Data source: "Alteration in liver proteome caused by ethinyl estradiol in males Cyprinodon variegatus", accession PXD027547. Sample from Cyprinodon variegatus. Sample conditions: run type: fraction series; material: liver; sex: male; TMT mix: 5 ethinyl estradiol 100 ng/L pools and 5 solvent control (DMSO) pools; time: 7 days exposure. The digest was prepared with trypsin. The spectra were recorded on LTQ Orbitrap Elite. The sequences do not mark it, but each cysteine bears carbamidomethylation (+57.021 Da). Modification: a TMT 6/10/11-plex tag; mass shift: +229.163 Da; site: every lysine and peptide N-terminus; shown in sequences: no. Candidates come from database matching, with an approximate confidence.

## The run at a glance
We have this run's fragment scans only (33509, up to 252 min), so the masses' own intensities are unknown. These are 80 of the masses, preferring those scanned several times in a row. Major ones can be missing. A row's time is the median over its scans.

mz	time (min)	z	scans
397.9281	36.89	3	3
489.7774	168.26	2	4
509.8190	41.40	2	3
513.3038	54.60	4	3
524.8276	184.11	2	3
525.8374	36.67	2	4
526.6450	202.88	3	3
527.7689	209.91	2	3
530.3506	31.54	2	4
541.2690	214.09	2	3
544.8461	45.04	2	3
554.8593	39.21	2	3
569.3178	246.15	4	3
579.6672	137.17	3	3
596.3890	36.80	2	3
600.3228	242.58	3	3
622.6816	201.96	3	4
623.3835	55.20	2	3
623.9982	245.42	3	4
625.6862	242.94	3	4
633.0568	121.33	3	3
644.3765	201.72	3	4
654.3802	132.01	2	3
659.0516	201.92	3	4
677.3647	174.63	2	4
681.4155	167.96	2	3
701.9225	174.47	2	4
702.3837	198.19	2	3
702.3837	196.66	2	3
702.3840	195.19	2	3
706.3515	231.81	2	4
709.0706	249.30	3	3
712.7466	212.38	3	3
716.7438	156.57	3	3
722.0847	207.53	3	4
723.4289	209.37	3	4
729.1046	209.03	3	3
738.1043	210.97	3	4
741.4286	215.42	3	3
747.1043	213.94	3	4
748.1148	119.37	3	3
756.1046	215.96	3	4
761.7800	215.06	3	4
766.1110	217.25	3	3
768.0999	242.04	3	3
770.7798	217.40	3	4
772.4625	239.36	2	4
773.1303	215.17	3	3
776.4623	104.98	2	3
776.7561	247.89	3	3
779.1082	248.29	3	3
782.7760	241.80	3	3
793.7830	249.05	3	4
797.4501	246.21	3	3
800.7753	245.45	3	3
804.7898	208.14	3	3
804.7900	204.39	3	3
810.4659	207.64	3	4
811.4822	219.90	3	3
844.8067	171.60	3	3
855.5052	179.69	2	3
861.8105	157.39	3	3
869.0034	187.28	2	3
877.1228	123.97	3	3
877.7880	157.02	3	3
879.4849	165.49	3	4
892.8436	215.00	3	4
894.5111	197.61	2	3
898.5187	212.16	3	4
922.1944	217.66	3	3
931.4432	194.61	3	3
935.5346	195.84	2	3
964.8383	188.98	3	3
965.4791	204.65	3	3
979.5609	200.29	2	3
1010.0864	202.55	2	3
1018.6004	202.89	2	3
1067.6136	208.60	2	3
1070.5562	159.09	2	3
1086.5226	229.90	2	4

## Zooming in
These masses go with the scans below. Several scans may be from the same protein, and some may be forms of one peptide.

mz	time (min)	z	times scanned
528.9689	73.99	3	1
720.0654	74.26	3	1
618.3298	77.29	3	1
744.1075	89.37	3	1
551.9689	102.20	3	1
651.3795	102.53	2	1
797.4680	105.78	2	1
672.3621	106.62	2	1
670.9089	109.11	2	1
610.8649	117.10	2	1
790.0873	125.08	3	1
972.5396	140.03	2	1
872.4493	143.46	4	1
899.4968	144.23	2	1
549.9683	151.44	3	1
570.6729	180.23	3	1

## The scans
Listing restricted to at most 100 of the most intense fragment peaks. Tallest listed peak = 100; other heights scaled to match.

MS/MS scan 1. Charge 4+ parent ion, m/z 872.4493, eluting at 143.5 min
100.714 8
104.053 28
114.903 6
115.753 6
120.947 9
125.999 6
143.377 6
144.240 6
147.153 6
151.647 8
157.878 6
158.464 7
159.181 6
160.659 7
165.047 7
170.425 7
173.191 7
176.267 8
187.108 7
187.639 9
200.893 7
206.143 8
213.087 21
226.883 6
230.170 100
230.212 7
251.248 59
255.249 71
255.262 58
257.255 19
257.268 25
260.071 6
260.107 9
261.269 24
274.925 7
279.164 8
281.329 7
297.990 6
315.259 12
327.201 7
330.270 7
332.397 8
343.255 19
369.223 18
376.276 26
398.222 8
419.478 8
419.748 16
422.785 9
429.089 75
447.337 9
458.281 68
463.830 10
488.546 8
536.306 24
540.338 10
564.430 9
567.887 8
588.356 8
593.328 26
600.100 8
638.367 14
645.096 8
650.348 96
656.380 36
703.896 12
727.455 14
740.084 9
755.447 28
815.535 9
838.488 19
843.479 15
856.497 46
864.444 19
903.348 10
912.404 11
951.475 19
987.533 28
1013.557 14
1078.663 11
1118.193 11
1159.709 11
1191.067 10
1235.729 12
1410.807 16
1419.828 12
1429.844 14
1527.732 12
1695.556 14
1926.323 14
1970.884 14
Top candidate: IDPTVTMMQVEEKPDVTYSDVGGCK
How sure: 0.99
Fragment annotation:
* 104.053 = Imm-M
* 230.170 = intact tag
* 315.259 = a1
* 343.255 = b1
* 376.276 = y1
* 458.281 = b2
* 536.306 = y2
* 593.328 = y3
* 638.367 = b4-H2O
* 650.348 = y4
* 656.380 = b4
* 727.455 = a5
* 755.447 = b5
* 838.488 = b6-H2O
* 856.497 = b6
* 864.444 = y6
* 951.475 = y7
* 987.533 = b7

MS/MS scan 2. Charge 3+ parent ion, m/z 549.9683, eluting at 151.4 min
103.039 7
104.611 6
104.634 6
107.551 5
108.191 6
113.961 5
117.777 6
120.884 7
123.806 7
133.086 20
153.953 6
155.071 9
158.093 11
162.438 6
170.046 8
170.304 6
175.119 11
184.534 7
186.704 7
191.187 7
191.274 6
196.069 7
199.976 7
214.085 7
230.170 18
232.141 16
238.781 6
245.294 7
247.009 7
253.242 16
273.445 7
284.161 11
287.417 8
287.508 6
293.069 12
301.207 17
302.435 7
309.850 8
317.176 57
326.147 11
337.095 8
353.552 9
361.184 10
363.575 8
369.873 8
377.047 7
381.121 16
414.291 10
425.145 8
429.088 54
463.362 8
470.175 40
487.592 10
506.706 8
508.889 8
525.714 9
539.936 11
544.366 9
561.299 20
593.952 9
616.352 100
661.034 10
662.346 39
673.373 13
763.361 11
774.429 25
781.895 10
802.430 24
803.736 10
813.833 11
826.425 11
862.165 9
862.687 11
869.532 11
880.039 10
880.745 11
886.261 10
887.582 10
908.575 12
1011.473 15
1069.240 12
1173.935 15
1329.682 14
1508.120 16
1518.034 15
Top candidate: AISDWAITSLEGR
How sure: 0.99
Fragment annotation:
* 158.093 = y1-NH3
* 175.119 = y1
* 230.170 = intact tag
* 232.141 = y2
* 301.207 = b1
* 361.184 = y3
* 414.291 = b2
* 561.299 = y5
* 616.352 = b4
* 662.346 = y6
* 802.430 = b5
* 1329.682 = y12-H2O

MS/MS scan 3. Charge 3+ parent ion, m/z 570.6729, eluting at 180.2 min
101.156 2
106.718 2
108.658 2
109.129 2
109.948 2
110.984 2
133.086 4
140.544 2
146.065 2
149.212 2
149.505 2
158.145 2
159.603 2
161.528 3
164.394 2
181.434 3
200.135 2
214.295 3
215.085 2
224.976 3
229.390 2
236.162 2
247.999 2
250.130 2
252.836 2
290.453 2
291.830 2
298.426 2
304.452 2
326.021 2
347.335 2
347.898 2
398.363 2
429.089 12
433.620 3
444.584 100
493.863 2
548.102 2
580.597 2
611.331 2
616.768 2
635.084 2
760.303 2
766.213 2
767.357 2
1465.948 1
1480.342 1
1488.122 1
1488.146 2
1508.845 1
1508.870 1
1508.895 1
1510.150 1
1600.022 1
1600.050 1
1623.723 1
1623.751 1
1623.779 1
Top candidate: unidentified

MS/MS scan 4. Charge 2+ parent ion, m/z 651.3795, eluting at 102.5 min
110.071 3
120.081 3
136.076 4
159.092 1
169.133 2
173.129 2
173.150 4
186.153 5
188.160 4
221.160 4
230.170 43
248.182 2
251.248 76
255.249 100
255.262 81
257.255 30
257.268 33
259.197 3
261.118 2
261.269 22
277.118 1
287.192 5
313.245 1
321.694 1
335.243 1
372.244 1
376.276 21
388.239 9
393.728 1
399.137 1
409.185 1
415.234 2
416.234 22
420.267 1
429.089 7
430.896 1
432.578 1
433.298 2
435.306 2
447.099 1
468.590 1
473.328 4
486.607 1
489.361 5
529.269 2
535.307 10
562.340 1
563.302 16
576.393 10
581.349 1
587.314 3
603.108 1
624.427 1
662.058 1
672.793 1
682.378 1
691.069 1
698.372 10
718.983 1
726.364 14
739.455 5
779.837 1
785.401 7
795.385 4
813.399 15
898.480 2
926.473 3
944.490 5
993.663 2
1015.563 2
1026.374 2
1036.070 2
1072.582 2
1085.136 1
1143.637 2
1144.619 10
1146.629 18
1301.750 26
Top candidate: GEFYSIK
How sure: 0.99
Fragment annotation:
* 120.081 = Imm-F
* 136.076 = Imm-Y
* 230.170 = intact tag
* 259.197 = a1
* 287.192 = b1
* 376.276 = y1
* 388.239 = a2
* 416.234 = b2
* 489.361 = y2
* 535.307 = a3
* 563.302 = b3
* 576.393 = y3
* 698.372 = a4
* 726.364 = b4
* 739.455 = y4
* 785.401 = a5
* 795.385 = b5-H2O
* 813.399 = b5
* 1015.563 = y6
* 1301.750 = parent

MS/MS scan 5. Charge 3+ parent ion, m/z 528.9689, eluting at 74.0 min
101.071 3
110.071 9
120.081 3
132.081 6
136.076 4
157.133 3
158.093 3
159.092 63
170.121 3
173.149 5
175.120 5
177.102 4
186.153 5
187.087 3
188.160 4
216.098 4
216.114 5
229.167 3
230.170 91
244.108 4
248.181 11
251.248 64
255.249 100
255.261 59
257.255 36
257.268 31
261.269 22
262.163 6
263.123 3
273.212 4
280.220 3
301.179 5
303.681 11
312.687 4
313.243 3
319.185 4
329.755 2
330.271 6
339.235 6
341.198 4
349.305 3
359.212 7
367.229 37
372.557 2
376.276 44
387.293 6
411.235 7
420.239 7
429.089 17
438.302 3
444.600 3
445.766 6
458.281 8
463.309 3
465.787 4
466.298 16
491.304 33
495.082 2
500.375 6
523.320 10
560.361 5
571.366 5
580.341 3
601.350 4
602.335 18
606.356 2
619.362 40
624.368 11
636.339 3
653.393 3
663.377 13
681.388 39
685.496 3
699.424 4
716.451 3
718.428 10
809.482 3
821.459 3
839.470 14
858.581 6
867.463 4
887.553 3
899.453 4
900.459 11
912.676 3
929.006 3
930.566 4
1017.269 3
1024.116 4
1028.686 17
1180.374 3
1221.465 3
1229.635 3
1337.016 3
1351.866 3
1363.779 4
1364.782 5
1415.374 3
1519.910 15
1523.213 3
Top candidate: HVGTGWVQDK
How sure: 0.99
Fragment annotation:
* 101.071 = Imm-Q
* 110.071 = Imm-H
* 159.092 = Imm-W
* 216.098 = internal GTG
* 230.170 = intact tag
* 262.163 = b3++
* 301.179 = y3-H2O++
* 303.681 = b4-H2O++
* 312.687 = b4++
* 339.235 = a1
* 341.198 = b5++
* 367.229 = b1
* 376.276 = y1
* 438.302 = a2
* 466.298 = b2
* 491.304 = y2
* 523.320 = b3
* 601.350 = y3-H2O
* 602.335 = y3-NH3
* 606.356 = b4-H2O
* 619.362 = y3
* 624.368 = b4
* 653.393 = a5
* 663.377 = b5-H2O
* 681.388 = b5
* 718.428 = y4
* 839.470 = a6
* 867.463 = b6

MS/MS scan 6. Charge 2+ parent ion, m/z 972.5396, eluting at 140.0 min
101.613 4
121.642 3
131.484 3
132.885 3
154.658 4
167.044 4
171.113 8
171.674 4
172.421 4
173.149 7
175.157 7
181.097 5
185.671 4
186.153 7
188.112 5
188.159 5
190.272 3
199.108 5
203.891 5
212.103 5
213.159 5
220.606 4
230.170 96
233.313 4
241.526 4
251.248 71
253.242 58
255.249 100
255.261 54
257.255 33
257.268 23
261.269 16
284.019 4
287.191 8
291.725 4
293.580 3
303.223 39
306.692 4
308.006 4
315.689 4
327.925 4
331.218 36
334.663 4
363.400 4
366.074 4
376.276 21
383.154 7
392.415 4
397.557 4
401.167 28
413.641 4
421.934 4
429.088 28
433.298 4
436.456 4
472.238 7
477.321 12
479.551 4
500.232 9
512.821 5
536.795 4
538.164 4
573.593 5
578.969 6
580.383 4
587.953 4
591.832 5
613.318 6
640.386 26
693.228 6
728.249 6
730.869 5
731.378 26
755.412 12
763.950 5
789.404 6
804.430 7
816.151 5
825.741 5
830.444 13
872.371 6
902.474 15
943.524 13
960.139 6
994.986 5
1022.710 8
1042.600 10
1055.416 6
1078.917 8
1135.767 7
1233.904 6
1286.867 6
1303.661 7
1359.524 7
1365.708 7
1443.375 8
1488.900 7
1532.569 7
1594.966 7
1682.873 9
Top candidate: TPTSDVLVFDYTK
How sure: 0.99
Fragment annotation:
* 230.170 = intact tag
* 303.223 = a1
* 331.218 = b1
* 376.276 = y1
* 477.321 = y2
* 640.386 = y3
* 731.378 = b5
* 755.412 = y4
* 830.444 = b6
* 902.474 = y5
* 943.524 = b7
* 1042.600 = b8

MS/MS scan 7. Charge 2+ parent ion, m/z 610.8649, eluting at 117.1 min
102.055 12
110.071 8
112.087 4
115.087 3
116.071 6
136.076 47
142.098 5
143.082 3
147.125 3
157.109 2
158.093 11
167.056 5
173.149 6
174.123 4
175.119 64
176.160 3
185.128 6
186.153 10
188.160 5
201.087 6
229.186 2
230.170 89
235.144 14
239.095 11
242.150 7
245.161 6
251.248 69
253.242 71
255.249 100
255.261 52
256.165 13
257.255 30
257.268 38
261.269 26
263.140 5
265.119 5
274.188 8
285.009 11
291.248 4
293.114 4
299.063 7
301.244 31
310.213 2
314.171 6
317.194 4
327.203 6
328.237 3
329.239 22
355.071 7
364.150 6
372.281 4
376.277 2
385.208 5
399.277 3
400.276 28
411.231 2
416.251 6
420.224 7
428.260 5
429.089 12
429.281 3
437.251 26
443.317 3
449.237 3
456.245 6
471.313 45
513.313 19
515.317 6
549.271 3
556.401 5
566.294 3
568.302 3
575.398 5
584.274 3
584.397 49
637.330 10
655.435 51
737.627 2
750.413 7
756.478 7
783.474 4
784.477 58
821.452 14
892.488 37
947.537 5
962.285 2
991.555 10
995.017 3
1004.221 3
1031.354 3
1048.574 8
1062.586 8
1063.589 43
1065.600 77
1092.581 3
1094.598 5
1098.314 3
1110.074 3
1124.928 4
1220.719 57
Top candidate: VAALAEYVR
How sure: 0.99
Fragment annotation:
* 102.055 = Imm-E
* 112.087 = Imm-R-NH3
* 136.076 = Imm-Y
* 157.109 = y1-H2O
* 158.093 = y1-NH3
* 175.119 = y1
* 230.170 = intact tag
* 256.165 = internal AAL
* 274.188 = y2
* 301.244 = a1
* 314.171 = internal LAE
* 327.203 = internal AALA
* 329.239 = b1
* 364.150 = internal AEY
* 372.281 = a2
* 385.208 = internal ALAE
* 400.276 = b2
* 411.231 = y7++
* 420.224 = y3-NH3
* 437.251 = y3
* 443.317 = a3
* 471.313 = b3
* 549.271 = y4-NH3
* 556.401 = a4
* 566.294 = y4
* 584.397 = b4
* 637.330 = y5
* 655.435 = b5
* 750.413 = y6
* 756.478 = a6
* 784.477 = b6
* 821.452 = y7
* 892.488 = y8
* 947.537 = b7
* 1220.719 = parent

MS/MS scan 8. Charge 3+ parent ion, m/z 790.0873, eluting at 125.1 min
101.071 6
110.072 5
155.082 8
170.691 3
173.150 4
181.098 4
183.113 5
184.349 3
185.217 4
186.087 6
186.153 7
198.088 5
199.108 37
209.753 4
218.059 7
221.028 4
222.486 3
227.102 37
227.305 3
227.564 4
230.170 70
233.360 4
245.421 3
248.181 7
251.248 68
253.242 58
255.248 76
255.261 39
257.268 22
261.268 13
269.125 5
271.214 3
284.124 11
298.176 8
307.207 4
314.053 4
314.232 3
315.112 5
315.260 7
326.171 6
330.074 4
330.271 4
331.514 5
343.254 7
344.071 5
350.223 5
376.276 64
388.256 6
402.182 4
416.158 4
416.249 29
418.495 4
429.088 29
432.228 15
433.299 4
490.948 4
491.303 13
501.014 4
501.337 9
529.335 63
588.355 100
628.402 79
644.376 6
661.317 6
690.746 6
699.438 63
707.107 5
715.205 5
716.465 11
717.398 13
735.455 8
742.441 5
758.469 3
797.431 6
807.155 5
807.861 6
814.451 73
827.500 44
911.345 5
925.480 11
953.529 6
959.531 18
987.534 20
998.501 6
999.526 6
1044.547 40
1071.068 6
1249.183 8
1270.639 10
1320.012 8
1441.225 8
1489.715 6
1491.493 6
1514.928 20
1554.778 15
Top candidate: WIVAQCGPEVGQPEPDK
How sure: 0.99
Fragment annotation:
* 101.071 = Imm-Q
* 155.082 = internal GP
* 186.087 = internal GQ
* 199.108 = internal PE-CO
* 218.059 = internal CG
* 227.102 = internal PE
* 230.170 = intact tag
* 284.124 = internal GPE
* 315.112 = internal CGP
* 326.171 = internal PEV
* 376.276 = y1
* 388.256 = a1
* 416.249 = b1
* 491.303 = y2
* 501.337 = a2
* 529.335 = b2
* 588.355 = y3
* 628.402 = b3
* 699.438 = b4
* 717.398 = y4
* 797.431 = y5-NH3
* 814.451 = y5
* 827.500 = b5
* 925.480 = y6-NH3
* 959.531 = a6
* 987.534 = b6
* 999.526 = y7
* 1044.547 = b7
* 1270.639 = b9

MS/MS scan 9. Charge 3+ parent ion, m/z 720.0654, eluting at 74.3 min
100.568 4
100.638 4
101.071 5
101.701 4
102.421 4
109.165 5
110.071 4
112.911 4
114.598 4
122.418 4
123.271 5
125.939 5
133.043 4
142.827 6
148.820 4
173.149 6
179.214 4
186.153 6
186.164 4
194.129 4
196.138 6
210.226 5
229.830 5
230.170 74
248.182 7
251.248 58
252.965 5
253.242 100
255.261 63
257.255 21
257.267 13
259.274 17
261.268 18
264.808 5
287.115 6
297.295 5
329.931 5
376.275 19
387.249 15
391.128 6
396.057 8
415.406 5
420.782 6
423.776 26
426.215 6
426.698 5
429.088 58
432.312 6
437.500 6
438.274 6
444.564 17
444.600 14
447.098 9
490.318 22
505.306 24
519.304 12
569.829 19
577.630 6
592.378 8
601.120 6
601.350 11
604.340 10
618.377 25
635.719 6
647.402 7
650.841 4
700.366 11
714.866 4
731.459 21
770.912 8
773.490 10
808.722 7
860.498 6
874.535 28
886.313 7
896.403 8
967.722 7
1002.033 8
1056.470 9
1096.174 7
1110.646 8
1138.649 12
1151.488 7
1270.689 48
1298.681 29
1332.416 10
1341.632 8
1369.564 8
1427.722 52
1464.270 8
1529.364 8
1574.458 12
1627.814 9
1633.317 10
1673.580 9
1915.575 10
Top candidate: KGETYTCEIQNK
How sure: 0.99
Fragment annotation:
* 101.071 = Imm-Q
* 133.043 = Imm-C(cam)
* 230.170 = intact tag
* 376.275 = y1
* 387.249 = b3++
* 391.128 = internal TCE
* 490.318 = y2
* 519.304 = b5++
* 569.829 = b6++
* 601.350 = y3-NH3
* 618.377 = y3
* 731.459 = y4
* 770.912 = b9++
* 773.490 = b3
* 860.498 = y5
* 874.535 = b4
* 1110.646 = a6
* 1138.649 = b6
* 1270.689 = a7
* 1298.681 = b7
* 1427.722 = b8

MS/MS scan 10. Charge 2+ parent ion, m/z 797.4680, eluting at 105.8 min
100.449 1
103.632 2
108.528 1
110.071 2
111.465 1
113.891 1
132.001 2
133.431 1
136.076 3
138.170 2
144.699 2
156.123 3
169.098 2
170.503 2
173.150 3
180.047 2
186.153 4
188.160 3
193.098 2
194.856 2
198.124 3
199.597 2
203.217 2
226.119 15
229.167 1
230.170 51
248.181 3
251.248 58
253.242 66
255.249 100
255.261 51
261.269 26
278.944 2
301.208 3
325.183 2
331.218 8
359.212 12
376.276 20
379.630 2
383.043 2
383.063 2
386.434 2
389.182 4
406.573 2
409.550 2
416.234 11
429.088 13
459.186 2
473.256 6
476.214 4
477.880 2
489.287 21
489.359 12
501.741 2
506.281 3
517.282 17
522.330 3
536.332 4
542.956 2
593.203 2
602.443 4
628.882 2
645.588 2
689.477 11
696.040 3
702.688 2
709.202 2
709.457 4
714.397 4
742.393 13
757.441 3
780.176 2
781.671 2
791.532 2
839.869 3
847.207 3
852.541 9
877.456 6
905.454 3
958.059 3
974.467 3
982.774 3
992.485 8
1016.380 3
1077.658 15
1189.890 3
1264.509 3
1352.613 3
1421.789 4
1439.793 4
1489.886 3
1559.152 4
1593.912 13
Top candidate: EGTPQYSLLK
How sure: 0.99
Fragment annotation:
* 136.076 = Imm-Y
* 230.170 = intact tag
* 331.218 = a1
* 359.212 = b1
* 376.276 = y1
* 389.182 = internal PQY
* 416.234 = b2
* 476.214 = internal PQYS
* 489.287 = a3
* 489.359 = y2
* 517.282 = b3
* 602.443 = y3
* 689.477 = y4
* 714.397 = a5
* 742.393 = b5
* 852.541 = y5
* 877.456 = a6
* 905.454 = b6
* 992.485 = b7
* 1077.658 = y7

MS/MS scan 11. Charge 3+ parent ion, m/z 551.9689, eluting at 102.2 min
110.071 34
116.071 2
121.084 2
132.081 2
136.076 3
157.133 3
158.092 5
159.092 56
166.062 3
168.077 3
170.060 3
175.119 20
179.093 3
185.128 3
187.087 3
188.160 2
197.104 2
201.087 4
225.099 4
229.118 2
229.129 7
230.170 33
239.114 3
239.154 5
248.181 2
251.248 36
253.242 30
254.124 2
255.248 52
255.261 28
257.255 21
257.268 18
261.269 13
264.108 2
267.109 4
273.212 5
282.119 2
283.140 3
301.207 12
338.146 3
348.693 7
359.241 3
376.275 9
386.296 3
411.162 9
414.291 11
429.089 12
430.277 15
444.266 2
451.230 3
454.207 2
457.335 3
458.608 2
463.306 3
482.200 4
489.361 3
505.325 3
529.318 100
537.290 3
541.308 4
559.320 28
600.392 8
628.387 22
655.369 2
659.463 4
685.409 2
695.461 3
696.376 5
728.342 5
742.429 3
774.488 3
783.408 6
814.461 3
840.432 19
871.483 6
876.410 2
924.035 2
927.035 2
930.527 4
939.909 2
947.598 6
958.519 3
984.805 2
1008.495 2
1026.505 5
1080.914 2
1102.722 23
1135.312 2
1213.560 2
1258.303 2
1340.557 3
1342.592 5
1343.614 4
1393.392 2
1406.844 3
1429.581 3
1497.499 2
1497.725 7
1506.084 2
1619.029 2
Top candidate: ALDVWGSHEALAR
How sure: 0.99
Fragment annotation:
* 110.071 = Imm-H
* 157.133 = internal AL-CO
* 158.092 = y1-NH3
* 159.092 = Imm-W
* 175.119 = y1
* 185.128 = internal AL
* 197.104 = internal SH-CO
* 201.087 = internal EA
* 225.099 = internal SH
* 229.118 = internal LD
* 229.129 = y2-NH3
* 230.170 = intact tag
* 239.114 = internal HE-CO
* 264.108 = internal GSH-H2O
* 267.109 = internal HE
* 273.212 = a1
* 282.119 = internal GSH
* 301.207 = b1
* 338.146 = internal HEA
* 348.693 = y6++
* 359.241 = y3
* 386.296 = a2
* 411.162 = internal GSHE
* 414.291 = b2
* 430.277 = y4
* 451.230 = internal HEAL
* 529.318 = b3
* 541.308 = y5-H2O
* 559.320 = y5
* 600.392 = a4
* 628.387 = b4
* 696.376 = y6
* 783.408 = y7
* 814.461 = b5
* 840.432 = y8
* 871.483 = b6
* 930.527 = a7
* 958.519 = b7
* 1008.495 = y9-H2O
* 1026.505 = y9

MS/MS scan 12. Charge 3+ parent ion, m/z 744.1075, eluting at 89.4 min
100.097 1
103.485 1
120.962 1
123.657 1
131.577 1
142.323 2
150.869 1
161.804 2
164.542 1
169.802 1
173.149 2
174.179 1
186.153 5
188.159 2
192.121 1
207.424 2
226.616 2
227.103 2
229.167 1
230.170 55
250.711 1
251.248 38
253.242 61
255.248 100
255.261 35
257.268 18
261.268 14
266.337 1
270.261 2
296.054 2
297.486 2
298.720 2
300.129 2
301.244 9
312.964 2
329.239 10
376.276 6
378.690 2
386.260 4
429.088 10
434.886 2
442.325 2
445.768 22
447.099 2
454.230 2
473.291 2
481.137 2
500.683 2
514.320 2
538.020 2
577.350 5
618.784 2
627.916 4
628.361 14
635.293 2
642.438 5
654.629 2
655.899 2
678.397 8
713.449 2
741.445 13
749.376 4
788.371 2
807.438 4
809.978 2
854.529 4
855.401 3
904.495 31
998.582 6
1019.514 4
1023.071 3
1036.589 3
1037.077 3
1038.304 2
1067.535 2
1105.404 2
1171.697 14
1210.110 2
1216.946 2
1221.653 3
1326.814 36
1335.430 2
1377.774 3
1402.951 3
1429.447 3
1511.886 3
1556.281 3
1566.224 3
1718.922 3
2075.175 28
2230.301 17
Top candidate: VGQNLIKDPETNSK
How sure: 0.99
Fragment annotation:
* 230.170 = intact tag
* 300.129 = internal GQN
* 301.244 = a1
* 329.239 = b1
* 376.276 = y1
* 386.260 = b2
* 514.320 = b3
* 577.350 = y3
* 628.361 = b4
* 678.397 = y4
* 713.449 = a5
* 741.445 = b5
* 807.438 = y5
* 854.529 = b6
* 904.495 = y6
* 1019.514 = y7
* 1326.814 = b8
* 2230.301 = parent

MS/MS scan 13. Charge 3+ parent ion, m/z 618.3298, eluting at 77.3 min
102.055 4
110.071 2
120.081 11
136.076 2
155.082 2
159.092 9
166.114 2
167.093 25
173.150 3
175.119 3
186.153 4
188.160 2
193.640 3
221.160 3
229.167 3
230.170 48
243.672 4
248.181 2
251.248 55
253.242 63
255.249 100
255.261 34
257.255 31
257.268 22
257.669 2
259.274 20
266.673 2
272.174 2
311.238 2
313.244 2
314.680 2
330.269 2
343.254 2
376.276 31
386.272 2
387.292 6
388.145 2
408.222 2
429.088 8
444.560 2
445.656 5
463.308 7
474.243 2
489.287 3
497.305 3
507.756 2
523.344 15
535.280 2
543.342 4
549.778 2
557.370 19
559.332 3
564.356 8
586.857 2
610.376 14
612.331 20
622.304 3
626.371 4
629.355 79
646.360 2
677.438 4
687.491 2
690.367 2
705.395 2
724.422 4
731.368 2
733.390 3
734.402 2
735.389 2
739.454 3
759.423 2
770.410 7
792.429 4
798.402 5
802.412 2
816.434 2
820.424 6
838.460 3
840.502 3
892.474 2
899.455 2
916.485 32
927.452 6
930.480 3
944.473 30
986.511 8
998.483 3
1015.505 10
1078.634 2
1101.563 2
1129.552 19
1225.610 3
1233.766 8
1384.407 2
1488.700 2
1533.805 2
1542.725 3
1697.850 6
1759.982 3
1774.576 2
Top candidate: RQDWEANNSFK
How sure: 0.99
Fragment annotation:
* 102.055 = Imm-E
* 120.081 = Imm-F
* 159.092 = Imm-W
* 193.640 = b1++
* 230.170 = intact tag
* 257.669 = b2++
* 376.276 = y1
* 386.272 = b1
* 408.222 = b4++
* 497.305 = b2-NH3
* 523.344 = y2
* 610.376 = y3
* 612.331 = parent-H2O+++
* 622.304 = b8++
* 629.355 = b3
* 724.422 = y4
* 798.402 = b4-NH3
* 838.460 = y5
* 892.474 = y6-NH3
* 916.485 = a5
* 927.452 = b5-NH3
* 944.473 = b5
* 998.483 = b6-NH3
* 1015.505 = b6
* 1101.563 = a7
* 1129.552 = b7

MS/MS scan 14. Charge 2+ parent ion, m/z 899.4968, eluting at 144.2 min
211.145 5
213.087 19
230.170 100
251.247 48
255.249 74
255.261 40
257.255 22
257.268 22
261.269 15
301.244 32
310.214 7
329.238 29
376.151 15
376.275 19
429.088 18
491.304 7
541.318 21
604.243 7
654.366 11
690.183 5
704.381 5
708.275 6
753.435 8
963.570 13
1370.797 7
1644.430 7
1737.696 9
Top candidate: VPDYMPIVYDK
How sure: 0.99
Fragment annotation:
* 230.170 = intact tag
* 301.244 = a1
* 310.214 = internal PIV
* 329.238 = b1
* 376.151 = internal PDY
* 376.275 = y1
* 491.304 = y2
* 541.318 = b3
* 604.243 = internal PDYMP
* 654.366 = y3
* 704.381 = b4
* 753.435 = y4
* 963.570 = y6

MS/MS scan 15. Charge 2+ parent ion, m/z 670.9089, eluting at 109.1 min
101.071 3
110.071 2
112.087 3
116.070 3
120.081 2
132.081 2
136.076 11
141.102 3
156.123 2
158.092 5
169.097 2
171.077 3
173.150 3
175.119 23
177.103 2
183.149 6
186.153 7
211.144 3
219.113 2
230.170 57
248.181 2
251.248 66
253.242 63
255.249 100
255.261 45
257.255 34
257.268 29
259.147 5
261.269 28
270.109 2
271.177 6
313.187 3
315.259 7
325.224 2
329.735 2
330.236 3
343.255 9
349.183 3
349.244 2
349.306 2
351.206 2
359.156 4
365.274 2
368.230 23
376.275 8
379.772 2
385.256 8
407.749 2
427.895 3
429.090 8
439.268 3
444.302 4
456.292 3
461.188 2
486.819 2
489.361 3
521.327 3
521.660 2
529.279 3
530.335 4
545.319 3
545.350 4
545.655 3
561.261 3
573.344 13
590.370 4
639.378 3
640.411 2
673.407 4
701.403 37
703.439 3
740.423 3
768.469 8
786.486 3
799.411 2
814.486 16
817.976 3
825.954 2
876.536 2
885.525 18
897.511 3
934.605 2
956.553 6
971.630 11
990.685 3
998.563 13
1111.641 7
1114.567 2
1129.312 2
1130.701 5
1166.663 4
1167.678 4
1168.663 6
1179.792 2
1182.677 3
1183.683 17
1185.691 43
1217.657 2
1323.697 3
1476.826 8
Top candidate: LTEQLAAPLR
How sure: 0.99
Fragment annotation:
* 101.071 = Imm-Q
* 112.087 = Imm-R-NH3
* 158.092 = y1-NH3
* 175.119 = y1
* 230.170 = intact tag
* 271.177 = y2-NH3
* 313.187 = internal QLA
* 315.259 = a1
* 343.255 = b1
* 359.156 = internal TEQ
* 368.230 = y3-NH3
* 385.256 = y3
* 439.268 = y4-NH3
* 444.302 = b2
* 456.292 = y4
* 545.350 = a3
* 573.344 = b3
* 640.411 = y6
* 673.407 = a4
* 701.403 = b4
* 768.469 = y7
* 814.486 = b5
* 885.525 = b6
* 897.511 = y8
* 956.553 = b7
* 998.563 = y9

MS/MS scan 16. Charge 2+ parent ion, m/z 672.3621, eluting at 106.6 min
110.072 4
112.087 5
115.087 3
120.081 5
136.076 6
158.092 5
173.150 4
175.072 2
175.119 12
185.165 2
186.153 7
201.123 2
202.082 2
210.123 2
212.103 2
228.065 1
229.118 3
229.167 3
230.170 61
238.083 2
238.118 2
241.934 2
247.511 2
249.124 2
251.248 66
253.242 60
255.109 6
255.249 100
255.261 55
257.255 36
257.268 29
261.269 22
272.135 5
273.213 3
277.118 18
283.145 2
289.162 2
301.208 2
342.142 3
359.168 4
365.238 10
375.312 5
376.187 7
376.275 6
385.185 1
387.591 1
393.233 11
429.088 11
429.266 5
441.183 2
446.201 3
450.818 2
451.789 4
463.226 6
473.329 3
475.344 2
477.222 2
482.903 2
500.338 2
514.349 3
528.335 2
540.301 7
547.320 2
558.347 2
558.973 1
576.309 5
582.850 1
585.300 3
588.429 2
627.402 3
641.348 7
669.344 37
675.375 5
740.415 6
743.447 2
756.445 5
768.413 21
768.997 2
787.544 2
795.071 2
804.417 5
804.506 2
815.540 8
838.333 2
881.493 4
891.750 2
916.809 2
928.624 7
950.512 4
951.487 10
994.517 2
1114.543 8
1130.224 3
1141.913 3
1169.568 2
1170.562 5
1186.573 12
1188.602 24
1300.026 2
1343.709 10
Top candidate: YFEVISSNR
How sure: 0.99
Fragment annotation:
* 112.087 = Imm-R-NH3
* 120.081 = Imm-F
* 136.076 = Imm-Y
* 158.092 = y1-NH3
* 175.119 = y1
* 230.170 = intact tag
* 272.135 = y2-NH3
* 289.162 = y2
* 359.168 = y3-NH3
* 365.238 = a1
* 376.187 = internal FEV
* 393.233 = b1
* 446.201 = y4-NH3
* 463.226 = y4
* 540.301 = b2
* 576.309 = y5
* 641.348 = a3
* 669.344 = b3
* 675.375 = y6
* 740.415 = a4
* 768.413 = b4
* 804.417 = y7
* 881.493 = b5
* 950.512 = b6-H2O
* 951.487 = y8
* 1343.709 = parent

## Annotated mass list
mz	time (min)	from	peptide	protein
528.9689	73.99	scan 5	HVGTGWVQDK	Bactericidal permeability-increasing protein (A0A3Q2DMG4)
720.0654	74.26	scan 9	KGETYTCEIQNK	Ig-like domain-containing protein (A0A3Q2CMM1)
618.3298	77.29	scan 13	RQDWEANNSFK	Ig-like domain-containing protein (A0A3Q2CMM1)
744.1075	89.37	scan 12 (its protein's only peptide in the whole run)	VGQNLIKDPETNSK	Prostamide/prostaglandin F synthase (A0A3Q2E1X1) (rests on one peptide)
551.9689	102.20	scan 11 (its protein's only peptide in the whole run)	ALDVWGSHEALAR	Proton-coupled zinc antiporter SLC30A9, mitochondrial (A0A3Q2C7T8) (rests on one peptide)
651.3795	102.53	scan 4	GEFYSIK	Bactericidal permeability-increasing protein (A0A3Q2DMG4)
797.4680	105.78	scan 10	EGTPQYSLLK	BOS complex subunit NCLN (A0A3Q2G5M2)
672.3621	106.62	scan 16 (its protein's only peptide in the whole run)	YFEVISSNR	Syntrophin alpha 1 (A0A3Q2FEF8) (rests on one peptide)
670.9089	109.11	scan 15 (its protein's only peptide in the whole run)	LTEQLAAPLR	Exosome RNA helicase MTR4 (A0A3Q2FHD5) (rests on one peptide)
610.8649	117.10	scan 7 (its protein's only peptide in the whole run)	VAALAEYVR	CUTA (rests on one peptide)
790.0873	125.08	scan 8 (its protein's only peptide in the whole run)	WIVAQCGPEVGQPEPDK	Transgelin (A0A3Q2DJT9) (rests on one peptide)
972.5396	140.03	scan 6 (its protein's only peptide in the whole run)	TPTSDVLVFDYTK	Retinoblastoma binding protein 4 (A0A3Q2E634) (rests on one peptide)
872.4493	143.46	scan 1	IDPTVTMMQVEEKPDVTYSDVGGCK	26S proteasome regulatory subunit 7 (A0A3Q2G8X1)
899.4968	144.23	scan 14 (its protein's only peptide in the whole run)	VPDYMPIVYDK	Dynein cytoplasmic 1 heavy chain 1 (A0A3Q2CCF8) (rests on one peptide)
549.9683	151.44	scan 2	AISDWAITSLEGR	BOS complex subunit NCLN (A0A3Q2G5M2)
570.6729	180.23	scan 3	unassigned	-

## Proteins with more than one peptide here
- Scans 2 and 10: 2 peptides of BOS complex subunit NCLN (A0A3Q2G5M2). These scans cover residues 192-204 and 327-336 of its 577 residues.
- Scans 4 and 5: 2 peptides of Bactericidal permeability-increasing protein (A0A3Q2DMG4). These scans cover residues 95-104 and 298-304 of its 535 residues.
- Scans 9 and 13: 2 peptides of Ig-like domain-containing protein (A0A3Q2CMM1). These scans cover residues 198-208 and 412-423 of its 575 residues.